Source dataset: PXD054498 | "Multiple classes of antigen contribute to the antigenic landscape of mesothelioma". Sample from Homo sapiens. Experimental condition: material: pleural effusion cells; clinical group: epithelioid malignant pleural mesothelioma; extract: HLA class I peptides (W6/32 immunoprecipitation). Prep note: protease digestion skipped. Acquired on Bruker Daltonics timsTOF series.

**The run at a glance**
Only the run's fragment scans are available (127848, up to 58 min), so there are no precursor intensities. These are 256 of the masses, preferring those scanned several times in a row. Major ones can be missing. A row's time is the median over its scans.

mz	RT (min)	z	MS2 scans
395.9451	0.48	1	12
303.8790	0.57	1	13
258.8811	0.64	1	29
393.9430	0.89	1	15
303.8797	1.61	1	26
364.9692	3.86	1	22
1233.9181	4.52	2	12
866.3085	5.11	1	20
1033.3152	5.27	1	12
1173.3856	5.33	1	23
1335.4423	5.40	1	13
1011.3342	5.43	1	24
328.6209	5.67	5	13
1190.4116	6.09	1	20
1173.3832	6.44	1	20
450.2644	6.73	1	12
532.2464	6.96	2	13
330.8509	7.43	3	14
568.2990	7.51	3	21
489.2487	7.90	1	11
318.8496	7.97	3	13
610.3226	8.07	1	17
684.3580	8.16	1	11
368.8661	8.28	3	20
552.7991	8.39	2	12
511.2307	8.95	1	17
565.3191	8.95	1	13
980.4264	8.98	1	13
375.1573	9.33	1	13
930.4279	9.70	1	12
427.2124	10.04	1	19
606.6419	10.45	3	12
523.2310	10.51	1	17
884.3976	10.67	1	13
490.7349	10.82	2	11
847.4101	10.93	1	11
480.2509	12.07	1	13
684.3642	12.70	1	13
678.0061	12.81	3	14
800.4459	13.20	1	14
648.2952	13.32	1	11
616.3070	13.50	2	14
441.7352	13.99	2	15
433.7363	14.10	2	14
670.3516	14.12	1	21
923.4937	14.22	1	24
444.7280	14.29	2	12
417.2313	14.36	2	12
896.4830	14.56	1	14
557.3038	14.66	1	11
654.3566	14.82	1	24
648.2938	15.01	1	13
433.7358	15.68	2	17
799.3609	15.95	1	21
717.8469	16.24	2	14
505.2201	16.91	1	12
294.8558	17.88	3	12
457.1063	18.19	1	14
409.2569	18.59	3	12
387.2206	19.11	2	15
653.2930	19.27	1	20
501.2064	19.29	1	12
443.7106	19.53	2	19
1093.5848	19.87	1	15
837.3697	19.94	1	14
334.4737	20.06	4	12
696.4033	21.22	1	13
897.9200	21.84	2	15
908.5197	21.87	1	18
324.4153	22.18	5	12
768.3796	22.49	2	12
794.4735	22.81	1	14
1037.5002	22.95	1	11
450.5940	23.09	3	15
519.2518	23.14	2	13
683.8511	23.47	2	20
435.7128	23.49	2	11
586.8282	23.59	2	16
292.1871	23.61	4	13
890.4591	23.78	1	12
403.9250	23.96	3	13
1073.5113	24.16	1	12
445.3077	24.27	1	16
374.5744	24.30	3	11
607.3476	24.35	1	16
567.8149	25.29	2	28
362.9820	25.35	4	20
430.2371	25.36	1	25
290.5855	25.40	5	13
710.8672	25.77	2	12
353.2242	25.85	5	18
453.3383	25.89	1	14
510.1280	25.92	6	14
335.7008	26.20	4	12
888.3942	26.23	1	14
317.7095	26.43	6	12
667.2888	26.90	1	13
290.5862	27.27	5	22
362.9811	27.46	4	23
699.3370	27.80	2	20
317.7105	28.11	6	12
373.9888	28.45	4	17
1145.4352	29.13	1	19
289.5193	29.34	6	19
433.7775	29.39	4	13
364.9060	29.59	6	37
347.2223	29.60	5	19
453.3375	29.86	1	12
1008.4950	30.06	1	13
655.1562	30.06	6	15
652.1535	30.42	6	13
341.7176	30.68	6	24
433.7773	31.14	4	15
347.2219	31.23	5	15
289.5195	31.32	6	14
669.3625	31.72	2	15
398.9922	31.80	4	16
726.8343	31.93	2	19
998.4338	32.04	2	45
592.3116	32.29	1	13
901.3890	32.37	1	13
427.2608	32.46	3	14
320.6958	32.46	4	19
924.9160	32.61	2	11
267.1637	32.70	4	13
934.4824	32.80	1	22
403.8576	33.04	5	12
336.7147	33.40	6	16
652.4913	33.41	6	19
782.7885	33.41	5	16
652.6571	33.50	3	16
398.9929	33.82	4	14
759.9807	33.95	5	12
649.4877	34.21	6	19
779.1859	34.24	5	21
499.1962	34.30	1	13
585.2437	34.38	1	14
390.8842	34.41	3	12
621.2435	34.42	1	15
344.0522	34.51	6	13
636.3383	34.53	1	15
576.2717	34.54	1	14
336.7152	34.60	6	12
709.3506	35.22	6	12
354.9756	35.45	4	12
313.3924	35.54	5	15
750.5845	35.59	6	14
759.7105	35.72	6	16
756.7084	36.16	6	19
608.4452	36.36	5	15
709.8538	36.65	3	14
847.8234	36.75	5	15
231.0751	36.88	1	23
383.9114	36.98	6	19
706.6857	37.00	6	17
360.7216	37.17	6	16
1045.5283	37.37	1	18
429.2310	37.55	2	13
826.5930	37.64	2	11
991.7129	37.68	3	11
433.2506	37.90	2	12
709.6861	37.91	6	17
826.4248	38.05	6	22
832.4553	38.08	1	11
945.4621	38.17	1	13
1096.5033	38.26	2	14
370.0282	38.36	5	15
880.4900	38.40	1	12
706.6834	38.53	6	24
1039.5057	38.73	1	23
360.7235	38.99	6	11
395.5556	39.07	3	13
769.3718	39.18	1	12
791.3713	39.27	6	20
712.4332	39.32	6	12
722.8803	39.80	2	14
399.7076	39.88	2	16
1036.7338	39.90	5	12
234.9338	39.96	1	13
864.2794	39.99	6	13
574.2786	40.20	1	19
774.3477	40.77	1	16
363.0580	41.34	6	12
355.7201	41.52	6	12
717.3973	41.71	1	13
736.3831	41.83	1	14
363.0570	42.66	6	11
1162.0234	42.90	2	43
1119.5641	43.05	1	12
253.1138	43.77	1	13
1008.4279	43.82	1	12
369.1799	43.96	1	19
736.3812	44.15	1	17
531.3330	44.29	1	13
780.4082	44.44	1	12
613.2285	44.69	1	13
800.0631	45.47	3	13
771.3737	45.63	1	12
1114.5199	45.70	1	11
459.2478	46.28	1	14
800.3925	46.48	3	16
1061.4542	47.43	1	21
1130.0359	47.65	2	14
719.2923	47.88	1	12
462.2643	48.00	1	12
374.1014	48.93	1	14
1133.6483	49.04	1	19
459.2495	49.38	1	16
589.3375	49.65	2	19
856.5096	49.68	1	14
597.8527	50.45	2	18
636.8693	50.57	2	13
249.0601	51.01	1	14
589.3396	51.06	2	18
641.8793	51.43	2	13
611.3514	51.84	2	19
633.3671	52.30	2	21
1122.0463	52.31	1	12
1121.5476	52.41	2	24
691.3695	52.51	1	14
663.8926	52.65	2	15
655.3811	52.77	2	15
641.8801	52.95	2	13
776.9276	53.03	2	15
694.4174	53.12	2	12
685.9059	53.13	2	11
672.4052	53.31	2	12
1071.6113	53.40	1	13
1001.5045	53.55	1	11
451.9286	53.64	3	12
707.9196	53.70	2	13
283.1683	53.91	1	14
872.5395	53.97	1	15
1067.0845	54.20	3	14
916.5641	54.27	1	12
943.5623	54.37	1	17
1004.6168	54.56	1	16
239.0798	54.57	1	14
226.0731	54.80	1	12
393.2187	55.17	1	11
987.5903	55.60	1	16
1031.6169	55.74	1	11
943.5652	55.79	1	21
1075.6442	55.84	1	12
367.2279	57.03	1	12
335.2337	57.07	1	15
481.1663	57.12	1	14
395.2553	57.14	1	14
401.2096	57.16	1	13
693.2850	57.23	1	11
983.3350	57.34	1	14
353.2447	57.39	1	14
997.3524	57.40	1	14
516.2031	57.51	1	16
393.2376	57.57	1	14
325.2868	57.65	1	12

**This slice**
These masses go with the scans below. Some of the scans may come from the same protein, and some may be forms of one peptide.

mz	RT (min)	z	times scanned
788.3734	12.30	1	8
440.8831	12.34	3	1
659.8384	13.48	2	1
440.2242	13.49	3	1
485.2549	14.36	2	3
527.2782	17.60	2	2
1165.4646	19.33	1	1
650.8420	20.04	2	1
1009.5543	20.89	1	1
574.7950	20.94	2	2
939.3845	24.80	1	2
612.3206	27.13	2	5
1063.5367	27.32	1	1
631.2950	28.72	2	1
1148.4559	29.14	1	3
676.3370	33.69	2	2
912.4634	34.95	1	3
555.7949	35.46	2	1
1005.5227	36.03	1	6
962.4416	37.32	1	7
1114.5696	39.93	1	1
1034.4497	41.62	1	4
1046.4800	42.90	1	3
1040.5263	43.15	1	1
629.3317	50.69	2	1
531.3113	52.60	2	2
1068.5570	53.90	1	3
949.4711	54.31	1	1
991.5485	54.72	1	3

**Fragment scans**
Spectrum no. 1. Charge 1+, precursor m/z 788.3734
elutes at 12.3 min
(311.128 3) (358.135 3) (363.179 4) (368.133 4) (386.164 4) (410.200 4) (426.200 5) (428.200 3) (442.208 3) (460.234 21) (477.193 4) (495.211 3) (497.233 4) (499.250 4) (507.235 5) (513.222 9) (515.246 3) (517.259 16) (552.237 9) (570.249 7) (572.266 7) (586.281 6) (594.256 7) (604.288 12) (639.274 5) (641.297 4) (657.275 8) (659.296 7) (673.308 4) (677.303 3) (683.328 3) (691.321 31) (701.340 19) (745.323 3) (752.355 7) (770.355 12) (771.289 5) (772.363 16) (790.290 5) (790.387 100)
Interpretation: SPSGPSGSL (0.99)
From: Tripartite motif-containing protein 29 (TRIM29, Q14134)
Annotation: 311.128 [b4-H2O]; 363.179 [y4]; 426.200 [b5]; 460.234 [y5]; 495.211 [b6-H2O]; 499.250 [y6-H2O]; 513.222 [b6]; 517.259 [y6]; 552.237 [b7-H2O]; 570.249 [b7]; 586.281 [y7-H2O]; 604.288 [y7]; 639.274 [b8-H2O]; 657.275 [b8]; 683.328 [y8-H2O]; 701.340 [y8]; 770.355 [prec-H2O]

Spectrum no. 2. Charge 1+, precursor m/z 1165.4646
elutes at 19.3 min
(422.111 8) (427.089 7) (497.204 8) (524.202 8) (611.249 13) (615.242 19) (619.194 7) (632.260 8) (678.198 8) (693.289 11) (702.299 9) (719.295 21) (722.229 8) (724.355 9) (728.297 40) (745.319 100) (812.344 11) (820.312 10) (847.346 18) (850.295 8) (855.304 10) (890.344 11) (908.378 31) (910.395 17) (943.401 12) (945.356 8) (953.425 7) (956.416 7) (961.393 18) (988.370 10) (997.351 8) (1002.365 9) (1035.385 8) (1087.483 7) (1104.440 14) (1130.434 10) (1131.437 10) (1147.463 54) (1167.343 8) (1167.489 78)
Interpretation: QEYPNSQNW (0.90)
From: Microtubule-associated protein 4 (MAP4, P27816)
Annotation: 615.242 [b5-NH3]; 632.260 [b5]; 719.295 [b6]; 728.297 [y6-NH3]; 745.319 [y6]; 847.346 [b7]; 908.378 [y7]; 961.393 [b8]; 1147.463 [prec-H2O]

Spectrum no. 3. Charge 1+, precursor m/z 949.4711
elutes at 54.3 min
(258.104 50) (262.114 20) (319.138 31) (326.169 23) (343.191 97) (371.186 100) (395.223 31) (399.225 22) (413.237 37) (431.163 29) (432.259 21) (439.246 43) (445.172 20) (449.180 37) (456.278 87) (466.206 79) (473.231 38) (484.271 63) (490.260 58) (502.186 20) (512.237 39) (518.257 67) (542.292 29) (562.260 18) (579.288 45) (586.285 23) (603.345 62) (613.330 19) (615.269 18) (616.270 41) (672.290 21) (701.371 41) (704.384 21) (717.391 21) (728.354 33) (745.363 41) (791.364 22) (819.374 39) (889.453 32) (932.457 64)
Interpretation: AEGLIFNW (0.85); else LQEFINW (0.10)
The evidence is split between these peptides.
From: Phosphatidylinositol-3,5-bisphosphate 3-phosphatase MTMR14 (MTMR14, Q8NCE2)
Annotation (first sequence): 258.104 [b3]; 319.138 [y2]; 343.191 [a4]; 371.186 [b4]; 413.237 [int(EGLI)]; 456.278 [a5]; 466.206 [y3]; 484.271 [b5]; 562.260 [y4-NH3]; 579.288 [y4]; 613.330 [b6-H2O]; 717.391 [a7]; 728.354 [b7-NH3]; 745.363 [b7]; 932.457 [prec-NH3]

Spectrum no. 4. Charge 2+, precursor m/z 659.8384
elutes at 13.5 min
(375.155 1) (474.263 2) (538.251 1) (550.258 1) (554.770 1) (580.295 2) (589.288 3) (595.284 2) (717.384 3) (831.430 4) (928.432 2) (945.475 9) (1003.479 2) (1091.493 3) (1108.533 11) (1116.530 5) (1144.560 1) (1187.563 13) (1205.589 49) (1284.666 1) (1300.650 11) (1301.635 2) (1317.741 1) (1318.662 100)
Interpretation: LPYNNKDRDAL (0.99)
From: Max dimerization protein 1 (MXD1, Q05195)
Annotation: 474.263 [y4]; 550.258 [b9-NH3++]; 554.770 [y9++]; 589.288 [y5]; 717.384 [y6]; 831.430 [y7]; 928.432 [y8-NH3]; 945.475 [y8]; 1091.493 [y9-NH3]; 1108.533 [y9]; 1116.530 [b9]; 1187.563 [b10]; 1205.589 [y10]; 1318.662 [prec]

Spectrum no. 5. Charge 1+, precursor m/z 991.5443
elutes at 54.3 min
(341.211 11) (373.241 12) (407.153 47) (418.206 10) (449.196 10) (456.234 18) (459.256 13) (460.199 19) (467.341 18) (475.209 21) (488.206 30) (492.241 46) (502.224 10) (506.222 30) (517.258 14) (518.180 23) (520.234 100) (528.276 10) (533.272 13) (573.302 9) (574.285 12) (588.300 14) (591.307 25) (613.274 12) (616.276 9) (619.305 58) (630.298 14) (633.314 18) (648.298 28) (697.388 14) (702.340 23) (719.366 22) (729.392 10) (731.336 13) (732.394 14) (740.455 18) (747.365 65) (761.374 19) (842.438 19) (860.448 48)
Interpretation: GYADIVQLL (0.99)
From: Osteoclast-stimulating factor 1 (OSTF1, Q92882)
Annotation: 341.211 [int(IVQ)]; 373.241 [y3]; 407.153 [b4]; 492.241 [a5]; 502.224 [b5-H2O]; 520.234 [b5]; 591.307 [a6]; 619.305 [b6]; 719.366 [a7]; 747.365 [b7]; 842.438 [b8-H2O]; 860.448 [b8]

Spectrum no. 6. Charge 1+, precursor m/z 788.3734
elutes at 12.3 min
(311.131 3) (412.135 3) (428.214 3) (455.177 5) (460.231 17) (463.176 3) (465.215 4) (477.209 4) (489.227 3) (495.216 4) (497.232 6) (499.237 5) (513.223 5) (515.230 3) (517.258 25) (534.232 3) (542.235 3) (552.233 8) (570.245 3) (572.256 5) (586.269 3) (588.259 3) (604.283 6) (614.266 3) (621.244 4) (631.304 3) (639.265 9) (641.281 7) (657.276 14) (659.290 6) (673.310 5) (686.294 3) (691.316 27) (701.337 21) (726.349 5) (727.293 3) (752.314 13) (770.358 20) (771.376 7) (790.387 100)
The same precursor as scan 1 and at about the same time. Recurring here: scan 1's b6, b7, b8, y5, y6, y7 and y8.
Interpretation: SPSGPSGSL (0.99)
From: Tripartite motif-containing protein 29 (TRIM29, Q14134)
Annotation: 311.131 [b4-H2O]; 460.231 [y5]; 495.216 [b6-H2O]; 513.223 [b6]; 517.258 [y6]; 552.233 [b7-H2O]; 570.245 [b7]; 586.269 [y7-H2O]; 604.283 [y7]; 639.265 [b8-H2O]; 657.276 [b8]; 701.337 [y8]; 770.358 [prec-H2O]

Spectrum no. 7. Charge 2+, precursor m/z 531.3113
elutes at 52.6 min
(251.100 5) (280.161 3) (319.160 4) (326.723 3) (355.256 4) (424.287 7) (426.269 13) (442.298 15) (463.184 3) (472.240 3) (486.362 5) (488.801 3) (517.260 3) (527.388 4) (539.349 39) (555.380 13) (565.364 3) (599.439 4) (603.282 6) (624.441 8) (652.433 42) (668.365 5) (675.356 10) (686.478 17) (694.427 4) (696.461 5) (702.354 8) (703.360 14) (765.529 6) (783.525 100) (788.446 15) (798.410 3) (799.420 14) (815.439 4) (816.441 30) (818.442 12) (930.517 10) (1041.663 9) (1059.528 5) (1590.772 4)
Interpretation: DYPSIKLII (0.99)
From: Carbohydrate sulfotransferase 15 (CHST15, Q7LFX5)
Annotation: 251.100 [a2]; 426.269 [int(PSIK)]; 442.298 [int(SIKL)]; 463.184 [b4]; 486.362 [y4]; 539.349 [int(PSIKL)]; 599.439 [y5]; 652.433 [int(PSIKLI)]; 686.478 [y6]; 765.529 [y7-H2O]; 783.525 [y7]; 799.420 [b7-H2O]; 930.517 [b8]

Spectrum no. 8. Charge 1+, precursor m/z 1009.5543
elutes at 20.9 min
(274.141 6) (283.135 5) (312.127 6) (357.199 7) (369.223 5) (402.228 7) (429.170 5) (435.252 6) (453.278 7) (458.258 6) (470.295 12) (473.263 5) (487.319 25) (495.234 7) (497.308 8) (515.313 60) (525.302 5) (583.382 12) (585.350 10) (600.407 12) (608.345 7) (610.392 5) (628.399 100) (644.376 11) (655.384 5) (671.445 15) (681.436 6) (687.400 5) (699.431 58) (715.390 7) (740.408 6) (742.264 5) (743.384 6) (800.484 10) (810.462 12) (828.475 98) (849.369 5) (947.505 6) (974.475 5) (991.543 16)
Interpretation: KTTAIIAEY (0.99)
From: Rab GTPase-activating protein 1-like, isoform 10 (RABGAP1L, B7ZAP0)
Annotation: 274.141 [int(TTA)]; 402.228 [b4]; 487.319 [a5]; 495.234 [y4]; 497.308 [b5-H2O]; 515.313 [b5]; 600.407 [a6]; 610.392 [b6-H2O]; 628.399 [b6]; 671.445 [a7]; 681.436 [b7-H2O]; 699.431 [b7]; 800.484 [a8]; 810.462 [b8-H2O]; 828.475 [b8]; 991.543 [prec-H2O]

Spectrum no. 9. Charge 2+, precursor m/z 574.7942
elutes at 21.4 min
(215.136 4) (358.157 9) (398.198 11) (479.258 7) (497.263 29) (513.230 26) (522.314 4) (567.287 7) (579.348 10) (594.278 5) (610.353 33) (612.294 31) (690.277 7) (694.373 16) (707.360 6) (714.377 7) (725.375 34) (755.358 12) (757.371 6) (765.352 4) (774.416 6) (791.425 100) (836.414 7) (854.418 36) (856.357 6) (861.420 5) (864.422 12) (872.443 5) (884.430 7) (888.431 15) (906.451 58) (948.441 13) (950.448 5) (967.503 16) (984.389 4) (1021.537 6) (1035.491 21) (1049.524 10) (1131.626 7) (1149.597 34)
Interpretation: LEDPDGKVLY (0.99)
From: Transmembrane emp24 domain-containing protein 7 (TMED7, Q9Y3B3)
Annotation: 215.136 [a2]; 358.157 [b3]; 398.198 [int(PDGK)]; 497.263 [int(PDGKV)]; 579.348 [y5]; 610.353 [int(PDGKVL)]; 694.373 [y6]; 755.358 [b7]; 791.425 [y7]; 836.414 [b8-H2O]; 854.418 [b8]; 888.431 [y8-H2O]; 906.451 [y8]; 967.503 [b9]; 1035.491 [y9]

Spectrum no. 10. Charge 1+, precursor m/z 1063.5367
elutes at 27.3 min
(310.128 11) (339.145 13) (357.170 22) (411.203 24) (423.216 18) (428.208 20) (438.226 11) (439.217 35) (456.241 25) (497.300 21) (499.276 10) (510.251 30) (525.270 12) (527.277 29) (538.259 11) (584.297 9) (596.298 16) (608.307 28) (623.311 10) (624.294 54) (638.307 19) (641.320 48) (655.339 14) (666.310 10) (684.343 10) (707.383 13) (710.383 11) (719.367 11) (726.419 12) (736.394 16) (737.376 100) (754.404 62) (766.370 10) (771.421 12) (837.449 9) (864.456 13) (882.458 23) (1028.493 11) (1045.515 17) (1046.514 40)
Interpretation: QEVVANLQY (0.99)
From: DNA damage-binding protein 1 (DDB1, Q16531)
Annotation: 310.128 [y2]; 357.170 [b3]; 423.216 [y3]; 438.226 [b4-H2O]; 439.217 [b4-NH3]; 456.241 [b4]; 499.276 [a5]; 510.251 [b5-NH3]; 527.277 [b5]; 608.307 [y5]; 623.311 [b6-H2O]; 624.294 [b6-NH3]; 641.320 [b6]; 707.383 [y6]; 736.394 [b7-H2O]; 737.376 [b7-NH3]; 754.404 [b7]; 864.456 [b8-H2O]; 882.458 [b8]; 1045.515 [prec-H2O]; 1046.514 [prec-NH3]

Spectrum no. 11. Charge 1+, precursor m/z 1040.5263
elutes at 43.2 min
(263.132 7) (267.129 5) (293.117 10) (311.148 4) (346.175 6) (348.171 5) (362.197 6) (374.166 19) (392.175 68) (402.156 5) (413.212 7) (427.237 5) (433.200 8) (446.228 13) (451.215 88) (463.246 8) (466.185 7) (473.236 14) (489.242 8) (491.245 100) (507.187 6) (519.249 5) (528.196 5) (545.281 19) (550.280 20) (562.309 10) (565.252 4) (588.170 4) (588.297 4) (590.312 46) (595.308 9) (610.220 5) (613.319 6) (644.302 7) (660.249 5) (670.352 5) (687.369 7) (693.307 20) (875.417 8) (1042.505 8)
Interpretation: EYVVVPSTF (0.99)
From: Calpain-1 catalytic subunit (CAPN1, P07384)
Annotation: 263.132 [int(YV)]; 267.129 [y2]; 293.117 [b2]; 392.175 [b3]; 433.200 [y4-H2O]; 451.215 [y4]; 463.246 [a4]; 473.236 [b4-H2O]; 491.245 [b4]; 550.280 [y5]; 562.309 [a5]; 590.312 [b5]; 687.369 [b6]; 875.417 [b8]

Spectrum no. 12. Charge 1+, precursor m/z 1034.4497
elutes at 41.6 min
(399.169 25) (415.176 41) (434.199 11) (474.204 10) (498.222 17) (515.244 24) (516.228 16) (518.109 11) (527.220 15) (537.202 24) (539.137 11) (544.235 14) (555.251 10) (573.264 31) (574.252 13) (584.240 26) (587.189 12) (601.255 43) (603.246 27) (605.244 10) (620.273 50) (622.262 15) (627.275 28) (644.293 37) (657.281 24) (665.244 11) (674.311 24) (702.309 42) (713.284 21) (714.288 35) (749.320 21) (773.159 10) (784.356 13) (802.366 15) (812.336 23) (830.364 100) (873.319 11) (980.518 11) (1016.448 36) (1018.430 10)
Interpretation: GEVEWTGAW (0.99)
From: Calpain-1 catalytic subunit (CAPN1, P07384)
Annotation: 415.176 [b4]; 434.199 [y4]; 544.235 [int(EVEW)]; 573.264 [a5]; 601.255 [b5]; 620.273 [y5]; 674.311 [a6]; 702.309 [b6]; 749.320 [y6]; 802.366 [a8]; 812.336 [b8-H2O]; 830.364 [b8]; 1016.448 [prec-H2O]

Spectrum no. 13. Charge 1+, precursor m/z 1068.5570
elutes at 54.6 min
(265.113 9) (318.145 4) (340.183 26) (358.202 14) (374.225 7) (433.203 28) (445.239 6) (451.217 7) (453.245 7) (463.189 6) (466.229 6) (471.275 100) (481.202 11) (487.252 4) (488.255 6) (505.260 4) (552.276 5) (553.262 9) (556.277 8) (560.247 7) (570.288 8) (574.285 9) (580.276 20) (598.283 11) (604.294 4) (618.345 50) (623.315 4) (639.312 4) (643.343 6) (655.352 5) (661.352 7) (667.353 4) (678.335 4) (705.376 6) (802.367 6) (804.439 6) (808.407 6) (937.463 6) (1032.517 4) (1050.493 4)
Interpretation: TYVSFPLEL (0.99)
From: Ubiquitin carboxyl-terminal hydrolase 22 (USP22, Q9UPT9)
Annotation: 265.113 [b2]; 340.183 [int(PLE)]; 374.225 [y3]; 433.203 [b4-H2O]; 445.239 [int(SFPL)]; 451.217 [b4]; 471.275 [y4]; 487.252 [int(FPLE)]; 570.288 [a5]; 580.276 [b5-H2O]; 598.283 [b5]; 618.345 [y5]; 705.376 [y6]; 804.439 [y7]; 808.407 [b7]; 937.463 [b8]

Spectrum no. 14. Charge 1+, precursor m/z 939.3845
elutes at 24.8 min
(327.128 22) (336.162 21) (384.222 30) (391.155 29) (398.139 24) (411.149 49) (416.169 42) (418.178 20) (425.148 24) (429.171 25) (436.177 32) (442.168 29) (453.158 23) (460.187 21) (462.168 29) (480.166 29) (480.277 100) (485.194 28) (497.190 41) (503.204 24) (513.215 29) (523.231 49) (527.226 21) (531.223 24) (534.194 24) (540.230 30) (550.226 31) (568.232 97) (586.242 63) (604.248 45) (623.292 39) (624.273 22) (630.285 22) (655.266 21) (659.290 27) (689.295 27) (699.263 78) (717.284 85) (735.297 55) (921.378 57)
Interpretation: GEASASTMW (0.99)
From: Carbohydrate sulfotransferase 15 (CHST15, Q7LFX5)
Annotation: 327.128 [b4-H2O]; 416.169 [b5]; 485.194 [b6-H2O]; 503.204 [b6]; 586.242 [b7-H2O]; 604.248 [b7]; 717.284 [b8-H2O]; 735.297 [b8]; 921.378 [prec-H2O]

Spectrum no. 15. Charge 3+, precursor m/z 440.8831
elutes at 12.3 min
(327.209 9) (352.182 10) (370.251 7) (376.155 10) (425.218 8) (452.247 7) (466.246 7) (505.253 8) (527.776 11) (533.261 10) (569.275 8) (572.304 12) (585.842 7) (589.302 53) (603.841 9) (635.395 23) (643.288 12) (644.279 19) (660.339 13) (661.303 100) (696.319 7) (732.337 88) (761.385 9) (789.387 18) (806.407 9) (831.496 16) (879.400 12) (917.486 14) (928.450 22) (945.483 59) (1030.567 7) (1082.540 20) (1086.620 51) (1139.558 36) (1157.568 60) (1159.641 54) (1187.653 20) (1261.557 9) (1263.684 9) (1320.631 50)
Interpretation: RAVDFAERHGY (0.99)
From: Large ribosomal subunit protein uL2 (RPL8, P62917)
Annotation: 327.209 [b3]; 376.155 [y3]; 425.218 [b4-NH3]; 533.261 [b9-NH3++]; 589.302 [b5]; 643.288 [y5-H2O]; 644.279 [y5-NH3]; 660.339 [b6]; 661.303 [y5]; 732.337 [y6]; 761.385 [a7]; 789.387 [b7]; 879.400 [y7]; 917.486 [a8]; 928.450 [b8-NH3]; 945.483 [b8]; 1082.540 [b9]; 1139.558 [b10]; 1320.631 [prec]

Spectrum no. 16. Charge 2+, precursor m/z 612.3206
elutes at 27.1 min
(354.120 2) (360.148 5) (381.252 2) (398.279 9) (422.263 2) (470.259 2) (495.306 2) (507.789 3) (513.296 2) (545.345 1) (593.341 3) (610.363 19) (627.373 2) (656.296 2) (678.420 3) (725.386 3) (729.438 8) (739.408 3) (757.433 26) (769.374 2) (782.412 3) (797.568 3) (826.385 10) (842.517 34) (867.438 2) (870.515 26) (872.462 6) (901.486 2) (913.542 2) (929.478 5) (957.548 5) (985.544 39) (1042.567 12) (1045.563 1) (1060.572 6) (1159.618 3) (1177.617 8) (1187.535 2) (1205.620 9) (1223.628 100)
Interpretation: RLKPDFIDGY (0.99)
From: UDP-N-acetylglucosamine--peptide N-acetylglucosaminyltransferase 110 kDa subunit (OGT, O15294)
Annotation: 360.148 [int(PDF)]; 381.252 [b3-NH3]; 398.279 [b3]; 593.341 [b5-NH3]; 610.363 [b5]; 729.438 [a6]; 739.408 [b6-H2O]; 757.433 [b6]; 842.517 [a7]; 870.515 [b7]; 957.548 [a8]; 985.544 [b8]; 1042.567 [b9]; 1223.628 [prec]

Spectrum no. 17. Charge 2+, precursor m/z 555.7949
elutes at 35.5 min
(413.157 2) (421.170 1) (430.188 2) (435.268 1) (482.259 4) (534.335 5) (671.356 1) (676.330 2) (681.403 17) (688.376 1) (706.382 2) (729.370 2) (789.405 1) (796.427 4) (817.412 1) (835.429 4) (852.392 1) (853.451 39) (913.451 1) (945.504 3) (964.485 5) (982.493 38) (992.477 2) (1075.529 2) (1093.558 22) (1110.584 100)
Interpretation: KEGDFVLRF (0.99)
From: Calpain-1 catalytic subunit (CAPN1, P07384)
Annotation: 413.157 [b4-NH3]; 430.188 [b4]; 435.268 [y3]; 534.335 [y4]; 676.330 [b6]; 681.403 [y5]; 789.405 [b7]; 796.427 [y6]; 835.429 [y7-H2O]; 853.451 [y7]; 945.504 [b8]; 964.485 [y8-H2O]; 982.493 [y8]; 1110.584 [prec]

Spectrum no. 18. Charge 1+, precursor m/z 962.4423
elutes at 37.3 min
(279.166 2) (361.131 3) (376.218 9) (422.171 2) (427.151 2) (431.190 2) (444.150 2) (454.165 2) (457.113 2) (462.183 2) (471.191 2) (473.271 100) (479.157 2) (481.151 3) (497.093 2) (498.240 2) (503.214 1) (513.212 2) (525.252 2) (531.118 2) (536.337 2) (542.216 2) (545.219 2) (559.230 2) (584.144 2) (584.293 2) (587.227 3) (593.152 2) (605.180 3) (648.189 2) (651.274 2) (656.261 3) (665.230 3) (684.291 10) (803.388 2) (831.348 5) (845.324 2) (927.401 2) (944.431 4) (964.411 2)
Interpretation: STDGEPPFL (0.99)
From: Carbohydrate sulfotransferase 15 (CHST15, Q7LFX5)
Annotation: 279.166 [y2]; 361.131 [b4]; 376.218 [y3]; 473.271 [y4]; 559.230 [a6]; 584.293 [y5-H2O]; 587.227 [b6]; 684.291 [b7]; 831.348 [b8]; 944.431 [prec-H2O]

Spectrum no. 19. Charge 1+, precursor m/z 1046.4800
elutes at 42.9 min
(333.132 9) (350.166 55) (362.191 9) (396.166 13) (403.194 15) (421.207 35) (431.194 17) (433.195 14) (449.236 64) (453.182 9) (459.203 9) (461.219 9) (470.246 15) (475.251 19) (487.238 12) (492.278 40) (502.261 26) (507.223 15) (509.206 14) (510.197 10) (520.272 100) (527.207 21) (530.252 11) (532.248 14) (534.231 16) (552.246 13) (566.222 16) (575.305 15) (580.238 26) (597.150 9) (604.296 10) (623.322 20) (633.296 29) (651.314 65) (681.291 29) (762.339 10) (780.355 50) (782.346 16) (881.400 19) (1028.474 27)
Interpretation: SYVVAMETF (0.99)
From: DNA damage-binding protein 1 (DDB1, Q16531)
Annotation: 350.166 [b3]; 396.166 [y3]; 431.194 [int(VAME)]; 449.236 [b4]; 492.278 [a5]; 502.261 [b5-H2O]; 509.206 [y4-H2O]; 520.272 [b5]; 527.207 [y4]; 580.238 [y5-H2O]; 623.322 [a6]; 633.296 [b6-H2O]; 651.314 [b6]; 762.339 [b7-H2O]; 780.355 [b7]; 881.400 [b8]; 1028.474 [prec-H2O]

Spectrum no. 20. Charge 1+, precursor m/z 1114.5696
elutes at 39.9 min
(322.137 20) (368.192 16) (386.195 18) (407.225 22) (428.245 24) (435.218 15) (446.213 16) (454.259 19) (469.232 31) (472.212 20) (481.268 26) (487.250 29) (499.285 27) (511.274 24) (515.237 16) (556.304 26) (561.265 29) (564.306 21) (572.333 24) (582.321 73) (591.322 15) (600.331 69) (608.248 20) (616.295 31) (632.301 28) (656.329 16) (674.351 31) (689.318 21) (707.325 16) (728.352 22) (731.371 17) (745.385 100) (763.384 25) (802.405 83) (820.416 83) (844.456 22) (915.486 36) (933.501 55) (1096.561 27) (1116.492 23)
Interpretation: ATAAALTYGLY (0.99)
From: HIG1 domain family member 2A, mitochondrial (HIGD2A, Q9BW72)
Annotation: 322.137 [int(TYG)]; 368.192 [b5-H2O]; 386.195 [b5]; 435.218 [int(LTYG)]; 481.268 [b6-H2O]; 499.285 [b6]; 572.333 [a7]; 582.321 [b7-H2O]; 600.331 [b7]; 616.295 [y5]; 745.385 [b8-H2O]; 763.384 [b8]; 802.405 [b9-H2O]; 820.416 [b9]; 915.486 [b10-H2O]; 933.501 [b10]; 1096.561 [prec-H2O]

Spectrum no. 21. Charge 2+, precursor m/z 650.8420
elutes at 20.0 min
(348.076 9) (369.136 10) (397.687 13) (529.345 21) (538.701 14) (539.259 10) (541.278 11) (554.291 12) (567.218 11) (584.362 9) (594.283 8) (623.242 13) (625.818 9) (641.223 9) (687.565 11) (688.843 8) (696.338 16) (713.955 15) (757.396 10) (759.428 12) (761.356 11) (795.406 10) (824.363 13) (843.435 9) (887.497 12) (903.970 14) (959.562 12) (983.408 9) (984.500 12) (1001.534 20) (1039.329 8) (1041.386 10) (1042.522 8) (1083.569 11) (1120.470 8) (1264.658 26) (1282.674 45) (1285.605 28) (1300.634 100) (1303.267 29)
Interpretation: AEVNQETIQRL (0.90)
From: SS18-like protein 2 (SS18L2, Q9UHA2)
Annotation: 529.345 [y4]; 759.428 [y6]; 887.497 [y7]; 984.500 [y8-NH3]; 1001.534 [y8]; 1083.569 [y9-NH3]

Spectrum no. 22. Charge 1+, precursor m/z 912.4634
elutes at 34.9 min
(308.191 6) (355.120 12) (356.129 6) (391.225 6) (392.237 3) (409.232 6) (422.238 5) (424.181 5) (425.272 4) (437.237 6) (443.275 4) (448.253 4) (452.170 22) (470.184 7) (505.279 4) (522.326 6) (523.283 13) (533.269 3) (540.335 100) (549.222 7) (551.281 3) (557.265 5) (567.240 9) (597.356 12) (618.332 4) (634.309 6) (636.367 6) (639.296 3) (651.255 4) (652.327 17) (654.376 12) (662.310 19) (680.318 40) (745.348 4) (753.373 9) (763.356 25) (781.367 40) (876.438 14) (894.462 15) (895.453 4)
Interpretation: EEGGPPLTL (0.99)
From: Folylpolyglutamate synthase, mitochondrial (FPGS, Q05932)
Annotation: 308.191 [int(PPL)]; 355.120 [b4-H2O]; 356.129 [b4-H2O M+1]; 425.272 [y4-H2O]; 452.170 [b5-H2O]; 470.184 [b5]; 522.326 [y5-H2O]; 540.335 [y5]; 549.222 [b6-H2O]; 567.240 [b6]; 597.356 [y6]; 636.367 [y7-H2O]; 652.327 [a7]; 654.376 [y7]; 662.310 [b7-H2O]; 680.318 [b7]; 753.373 [a8]; 763.356 [b8-H2O]; 781.367 [b8]

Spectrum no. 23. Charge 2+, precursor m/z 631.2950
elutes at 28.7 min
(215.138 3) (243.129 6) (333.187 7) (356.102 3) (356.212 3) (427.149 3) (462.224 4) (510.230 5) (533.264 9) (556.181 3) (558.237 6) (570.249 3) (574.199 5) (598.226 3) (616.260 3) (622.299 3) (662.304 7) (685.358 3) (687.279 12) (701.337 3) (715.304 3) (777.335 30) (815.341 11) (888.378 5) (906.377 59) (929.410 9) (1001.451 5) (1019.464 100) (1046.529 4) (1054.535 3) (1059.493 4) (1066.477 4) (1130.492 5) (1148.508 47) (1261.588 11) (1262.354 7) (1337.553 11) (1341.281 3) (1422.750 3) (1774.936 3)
Interpretation: IEIEDEAEKW (0.99)
From: Tripartite motif-containing protein 29 (TRIM29, Q14134)
Annotation: 215.138 [a2]; 243.129 [b2]; 333.187 [y2]; 356.212 [b3]; 462.224 [y3]; 510.230 [y8++]; 533.264 [y4]; 622.299 [prec-H2O++]; 662.304 [y5]; 777.335 [y6]; 888.378 [y7-H2O]; 906.377 [y7]; 929.410 [b8]; 1001.451 [y8-H2O]; 1019.464 [y8]; 1130.492 [y9-H2O]; 1148.508 [y9]; 1261.588 [prec]

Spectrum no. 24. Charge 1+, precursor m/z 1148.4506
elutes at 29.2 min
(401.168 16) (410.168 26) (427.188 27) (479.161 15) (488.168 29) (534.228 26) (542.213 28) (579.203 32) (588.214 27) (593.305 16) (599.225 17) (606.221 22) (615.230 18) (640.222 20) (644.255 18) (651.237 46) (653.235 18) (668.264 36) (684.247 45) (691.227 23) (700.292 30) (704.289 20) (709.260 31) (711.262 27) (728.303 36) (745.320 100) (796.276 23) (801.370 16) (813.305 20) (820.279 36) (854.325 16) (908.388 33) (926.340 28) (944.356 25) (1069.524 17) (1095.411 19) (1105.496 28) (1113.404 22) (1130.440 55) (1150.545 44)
Interpretation: (-17.03)-QEYPNSQNW (0.98)
From: Microtubule-associated protein 4 (MAP4, P27816)
Annotation: 427.188 [int(PNSQ)]; 534.228 [y4]; 615.230 [b5]; 684.247 [b6-H2O]; 728.303 [y6-NH3]; 745.320 [y6]; 813.305 [b7-NH3]; 908.388 [y7]; 926.340 [b8-H2O]; 944.356 [b8]; 1130.440 [prec-H2O]

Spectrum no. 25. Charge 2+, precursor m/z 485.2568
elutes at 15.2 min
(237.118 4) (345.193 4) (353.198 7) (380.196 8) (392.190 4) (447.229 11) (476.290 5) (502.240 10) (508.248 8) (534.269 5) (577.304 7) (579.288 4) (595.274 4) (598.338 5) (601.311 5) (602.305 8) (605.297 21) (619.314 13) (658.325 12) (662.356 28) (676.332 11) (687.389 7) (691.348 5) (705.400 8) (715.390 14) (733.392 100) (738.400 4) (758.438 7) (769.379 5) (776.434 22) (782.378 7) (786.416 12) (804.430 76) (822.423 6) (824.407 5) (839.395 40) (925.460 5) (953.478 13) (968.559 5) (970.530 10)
Interpretation: KPHLEGAAF (0.99)
From: Tripartite motif-containing protein 29 (TRIM29, Q14134)
Annotation: 237.118 [y2]; 476.290 [b4]; 534.269 [int(PHLEG)]; 605.297 [int(PHLEGA)]; 662.356 [b6]; 705.400 [a7]; 715.390 [b7-H2O]; 733.392 [b7]; 776.434 [a8]; 786.416 [b8-H2O]; 804.430 [b8]

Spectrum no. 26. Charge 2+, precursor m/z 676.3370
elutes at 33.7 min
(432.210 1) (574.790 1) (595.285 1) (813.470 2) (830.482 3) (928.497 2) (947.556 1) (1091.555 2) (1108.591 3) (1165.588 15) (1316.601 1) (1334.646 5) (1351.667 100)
Interpretation: NEYDSLRLRW (0.60)
From: tRNA (cytosine(34)-C(5))-methyltransferase, mitochondrial (NSUN3, Q9H649), if the peptide is right
Annotation: 813.470 [y6-NH3]; 830.482 [y6]; 928.497 [y7-NH3]; 1091.555 [y8-NH3]; 1108.591 [y8]; 1351.667 [prec]

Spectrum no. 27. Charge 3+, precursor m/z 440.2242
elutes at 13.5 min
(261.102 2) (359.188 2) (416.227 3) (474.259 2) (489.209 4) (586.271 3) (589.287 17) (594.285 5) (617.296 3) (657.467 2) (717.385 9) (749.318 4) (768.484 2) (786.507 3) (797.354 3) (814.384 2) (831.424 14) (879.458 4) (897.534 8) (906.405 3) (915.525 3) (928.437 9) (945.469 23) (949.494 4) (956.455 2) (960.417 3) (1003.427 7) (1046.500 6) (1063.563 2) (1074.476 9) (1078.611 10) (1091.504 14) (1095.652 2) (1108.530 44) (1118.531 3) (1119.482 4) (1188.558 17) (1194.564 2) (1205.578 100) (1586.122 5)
Same neutral mass as scan 4, at another charge and at about the same time. Shared peaks include that scan's y4, y5, y6, y7, y8, y9 and y10.
Interpretation: LPYNNKDRDAL (0.99)
From: Max dimerization protein 1 (MXD1, Q05195)
Annotation: 359.188 [y6++]; 416.227 [y7++]; 474.259 [y4]; 489.209 [int(PYNN)]; 589.287 [y5]; 594.285 [b10++]; 617.296 [int(PYNNK)]; 717.385 [y6]; 814.384 [y7-NH3]; 831.424 [y7]; 928.437 [y8-NH3]; 945.469 [y8]; 1091.504 [y9-NH3]; 1108.530 [y9]; 1188.558 [y10-NH3]; 1205.578 [y10]

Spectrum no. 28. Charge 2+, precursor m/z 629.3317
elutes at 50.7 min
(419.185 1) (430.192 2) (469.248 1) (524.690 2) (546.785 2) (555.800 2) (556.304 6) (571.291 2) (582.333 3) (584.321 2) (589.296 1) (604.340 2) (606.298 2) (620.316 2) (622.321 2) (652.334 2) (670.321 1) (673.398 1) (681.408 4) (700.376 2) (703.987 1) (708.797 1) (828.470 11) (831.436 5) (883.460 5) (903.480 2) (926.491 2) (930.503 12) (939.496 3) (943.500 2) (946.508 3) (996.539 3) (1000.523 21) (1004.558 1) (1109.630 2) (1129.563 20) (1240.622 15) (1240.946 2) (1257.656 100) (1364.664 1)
Relative to scan 17, this peptide measures about 147.07 Da heavier. Shared peaks include scan 17's b4. Moved by the same mass: scan 17's y3 to 582.333 (y4 here), y4 to 681.408 (y5 here), y5 to 828.470 (y6 here), y6 to 943.500 (y7 here), y7 to 1000.523 (y8 here).
Interpretation: KEGDFVLRFF (0.99)
From: Calpain-1 catalytic subunit (CAPN1, P07384)
Annotation: 419.185 [int(GDFV)]; 430.192 [b4]; 469.248 [y3]; 546.785 [b9++]; 582.333 [y4]; 620.316 [prec-H2O++]; 681.408 [y5]; 828.470 [y6]; 926.491 [y7-NH3]; 943.500 [y7]; 1000.523 [y8]; 1129.563 [y9]; 1257.656 [prec]
Looks chimeric with: DFLNVKNVYF (2+), giving 589.296 [b5]; 831.436 [b7]; 883.460 [y7]; 930.503 [b8]; 996.539 [y8]

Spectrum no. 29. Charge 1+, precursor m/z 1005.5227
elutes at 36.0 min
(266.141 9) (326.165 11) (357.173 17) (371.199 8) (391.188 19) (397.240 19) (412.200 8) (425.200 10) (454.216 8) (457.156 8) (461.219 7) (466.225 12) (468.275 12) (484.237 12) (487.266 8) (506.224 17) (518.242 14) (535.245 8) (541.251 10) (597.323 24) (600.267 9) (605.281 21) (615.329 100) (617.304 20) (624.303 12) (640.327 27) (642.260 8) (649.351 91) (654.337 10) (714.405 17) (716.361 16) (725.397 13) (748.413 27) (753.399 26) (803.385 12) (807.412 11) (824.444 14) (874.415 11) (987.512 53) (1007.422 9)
Interpretation: QEVPSVLAY (0.98)
From: Membrane progestin receptor alpha (PAQR7, Q86WK9)
Annotation: 326.165 [int(EVP)]; 357.173 [b3]; 397.240 [int(PSVL)]; 454.216 [b4]; 468.275 [int(PSVLA)]; 541.251 [b5]; 640.327 [b6]; 649.351 [y6]; 748.413 [y7]; 753.399 [b7]; 807.412 [b8-NH3]; 824.444 [b8]; 987.512 [prec-H2O]

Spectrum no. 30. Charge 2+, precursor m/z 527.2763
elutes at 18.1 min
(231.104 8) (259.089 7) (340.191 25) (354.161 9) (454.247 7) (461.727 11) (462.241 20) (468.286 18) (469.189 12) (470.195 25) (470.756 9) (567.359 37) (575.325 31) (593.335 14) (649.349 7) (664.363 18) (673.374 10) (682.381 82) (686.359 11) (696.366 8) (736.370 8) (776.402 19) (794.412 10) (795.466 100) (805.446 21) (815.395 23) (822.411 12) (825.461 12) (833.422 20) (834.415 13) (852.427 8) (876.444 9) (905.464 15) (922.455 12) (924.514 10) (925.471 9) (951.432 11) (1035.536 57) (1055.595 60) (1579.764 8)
Interpretation: EELDVKHAL (0.99)
From: Structural maintenance of chromosomes protein 6 (SMC6, Q96SB8)
Annotation: 259.089 [b2]; 340.191 [y3]; 354.161 [b3-H2O]; 454.247 [y8-NH3++]; 461.727 [b8++]; 468.286 [y4]; 469.189 [b4-H2O]; 567.359 [y5]; 664.363 [y6-H2O]; 682.381 [y6]; 696.366 [b6-H2O]; 795.466 [y7]; 833.422 [b7-H2O]; 834.415 [b7-H2O M+1]; 922.455 [b8]; 924.514 [y8]

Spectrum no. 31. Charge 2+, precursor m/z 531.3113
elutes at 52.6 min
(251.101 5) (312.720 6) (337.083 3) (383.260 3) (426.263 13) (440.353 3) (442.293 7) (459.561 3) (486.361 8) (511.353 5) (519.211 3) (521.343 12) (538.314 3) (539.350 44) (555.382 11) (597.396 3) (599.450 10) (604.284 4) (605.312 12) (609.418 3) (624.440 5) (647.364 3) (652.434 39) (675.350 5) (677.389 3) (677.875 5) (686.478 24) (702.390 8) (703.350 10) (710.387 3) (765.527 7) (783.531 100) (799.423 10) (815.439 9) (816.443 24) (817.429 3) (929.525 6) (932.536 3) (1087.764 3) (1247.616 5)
Same precursor as scan 7 and at about the same time. Recurring here: that scan's y4, y5, y6 and y7.
Interpretation: DYPSIKLII (0.99)
From: Carbohydrate sulfotransferase 15 (CHST15, Q7LFX5)
Annotation: 251.101 [a2]; 383.260 [y7-H2O++]; 426.263 [int(PSIK)]; 486.361 [y4]; 539.350 [int(PSIKL)]; 599.450 [y5]; 652.434 [int(PSIKLI)]; 686.478 [y6]; 765.527 [y7-H2O]; 783.531 [y7]; 799.423 [b7-H2O]; 817.429 [b7]

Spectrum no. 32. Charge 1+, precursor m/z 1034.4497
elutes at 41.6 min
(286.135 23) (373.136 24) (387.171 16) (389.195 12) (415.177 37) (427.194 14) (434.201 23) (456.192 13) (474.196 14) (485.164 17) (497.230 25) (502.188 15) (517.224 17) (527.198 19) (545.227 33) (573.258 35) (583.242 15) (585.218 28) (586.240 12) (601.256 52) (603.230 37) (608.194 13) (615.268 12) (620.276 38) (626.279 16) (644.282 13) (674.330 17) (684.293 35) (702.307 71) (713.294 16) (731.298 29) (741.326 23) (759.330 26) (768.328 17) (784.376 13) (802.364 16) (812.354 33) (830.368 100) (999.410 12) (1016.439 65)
Same precursor as scan 12 and at about the same time. Shared peaks include scan 12's b4, b5, b6, b8, y4 and y5.
Interpretation: GEVEWTGAW (0.99)
From: Calpain-1 catalytic subunit (CAPN1, P07384)
Annotation: 286.135 [b3]; 415.177 [b4]; 434.201 [y4]; 474.196 [int(EWTG)]; 573.258 [a5]; 583.242 [b5-H2O]; 601.256 [b5]; 620.276 [y5]; 684.293 [b6-H2O]; 702.307 [b6]; 731.298 [y6-H2O]; 741.326 [b7-H2O]; 759.330 [b7]; 802.364 [a8]; 812.354 [b8-H2O]; 830.368 [b8]; 1016.439 [prec-H2O]

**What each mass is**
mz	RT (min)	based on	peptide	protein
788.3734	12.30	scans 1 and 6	SPSGPSGSL	TRIM29
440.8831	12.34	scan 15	RAVDFAERHGY	RPL8
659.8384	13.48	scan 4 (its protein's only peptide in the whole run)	LPYNNKDRDAL	MXD1 (rests on one peptide)
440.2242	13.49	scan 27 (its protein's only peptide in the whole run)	LPYNNKDRDAL	MXD1 (rests on one peptide)
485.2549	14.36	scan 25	KPHLEGAAF	TRIM29
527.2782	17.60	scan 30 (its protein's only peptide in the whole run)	EELDVKHAL	SMC6 (rests on one peptide)
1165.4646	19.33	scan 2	QEYPNSQNW	MAP4
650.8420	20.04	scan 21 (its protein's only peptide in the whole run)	AEVNQETIQRL	SS18L2 (rests on one peptide)
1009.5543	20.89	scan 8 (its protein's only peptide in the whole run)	KTTAIIAEY	RABGAP1L (rests on one peptide)
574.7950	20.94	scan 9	LEDPDGKVLY	TMED7
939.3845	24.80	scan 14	GEASASTMW	CHST15
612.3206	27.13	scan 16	RLKPDFIDGY	OGT
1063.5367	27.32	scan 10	QEVVANLQY	DDB1
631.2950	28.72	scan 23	IEIEDEAEKW	TRIM29
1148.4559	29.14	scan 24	(-17.03)-QEYPNSQNW	MAP4
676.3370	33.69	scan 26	NEYDSLRLRW (uncertain)	NSUN3, if the peptide is right
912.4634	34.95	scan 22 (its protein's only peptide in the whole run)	EEGGPPLTL	FPGS (rests on one peptide)
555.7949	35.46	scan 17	KEGDFVLRF	CAPN1
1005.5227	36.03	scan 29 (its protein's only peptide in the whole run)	QEVPSVLAY	PAQR7 (rests on one peptide)
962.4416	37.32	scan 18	STDGEPPFL	CHST15
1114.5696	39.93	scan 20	ATAAALTYGLY	HIGD2A
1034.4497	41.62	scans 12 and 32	GEVEWTGAW	CAPN1
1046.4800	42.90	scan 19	SYVVAMETF	DDB1
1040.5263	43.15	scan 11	EYVVVPSTF	CAPN1
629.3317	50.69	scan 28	KEGDFVLRFF	CAPN1
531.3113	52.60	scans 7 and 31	DYPSIKLII	CHST15
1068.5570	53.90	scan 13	TYVSFPLEL	USP22
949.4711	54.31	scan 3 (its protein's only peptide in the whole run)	AEGLIFNW	MTMR14 (rests on one peptide)
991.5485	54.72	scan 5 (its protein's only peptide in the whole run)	GYADIVQLL	OSTF1 (rests on one peptide)

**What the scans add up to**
- Scans 1, 6, 23 and 25: 3 peptides of Tripartite motif-containing protein 29 (TRIM29, Q14134). These scans cover residues 21-29, 200-208 and 283-292 of its 588 residues.
- Scans 7, 14, 18 and 31: 3 peptides of Carbohydrate sulfotransferase 15 (CHST15, Q7LFX5). These scans cover residues 148-156, 345-353 and 365-373 of its 561 residues.
- Scans 10 and 19: 2 peptides of DNA damage-binding protein 1 (DDB1, Q16531). These scans cover residues 345-353 and 1106-1114 of its 1140 residues.
- Scans 11, 12, 17, 28 and 32: 4 peptides of Calpain-1 catalytic subunit (CAPN1, P07384). These scans cover residues 299-307, 493-501 and 505-514 of its 714 residues.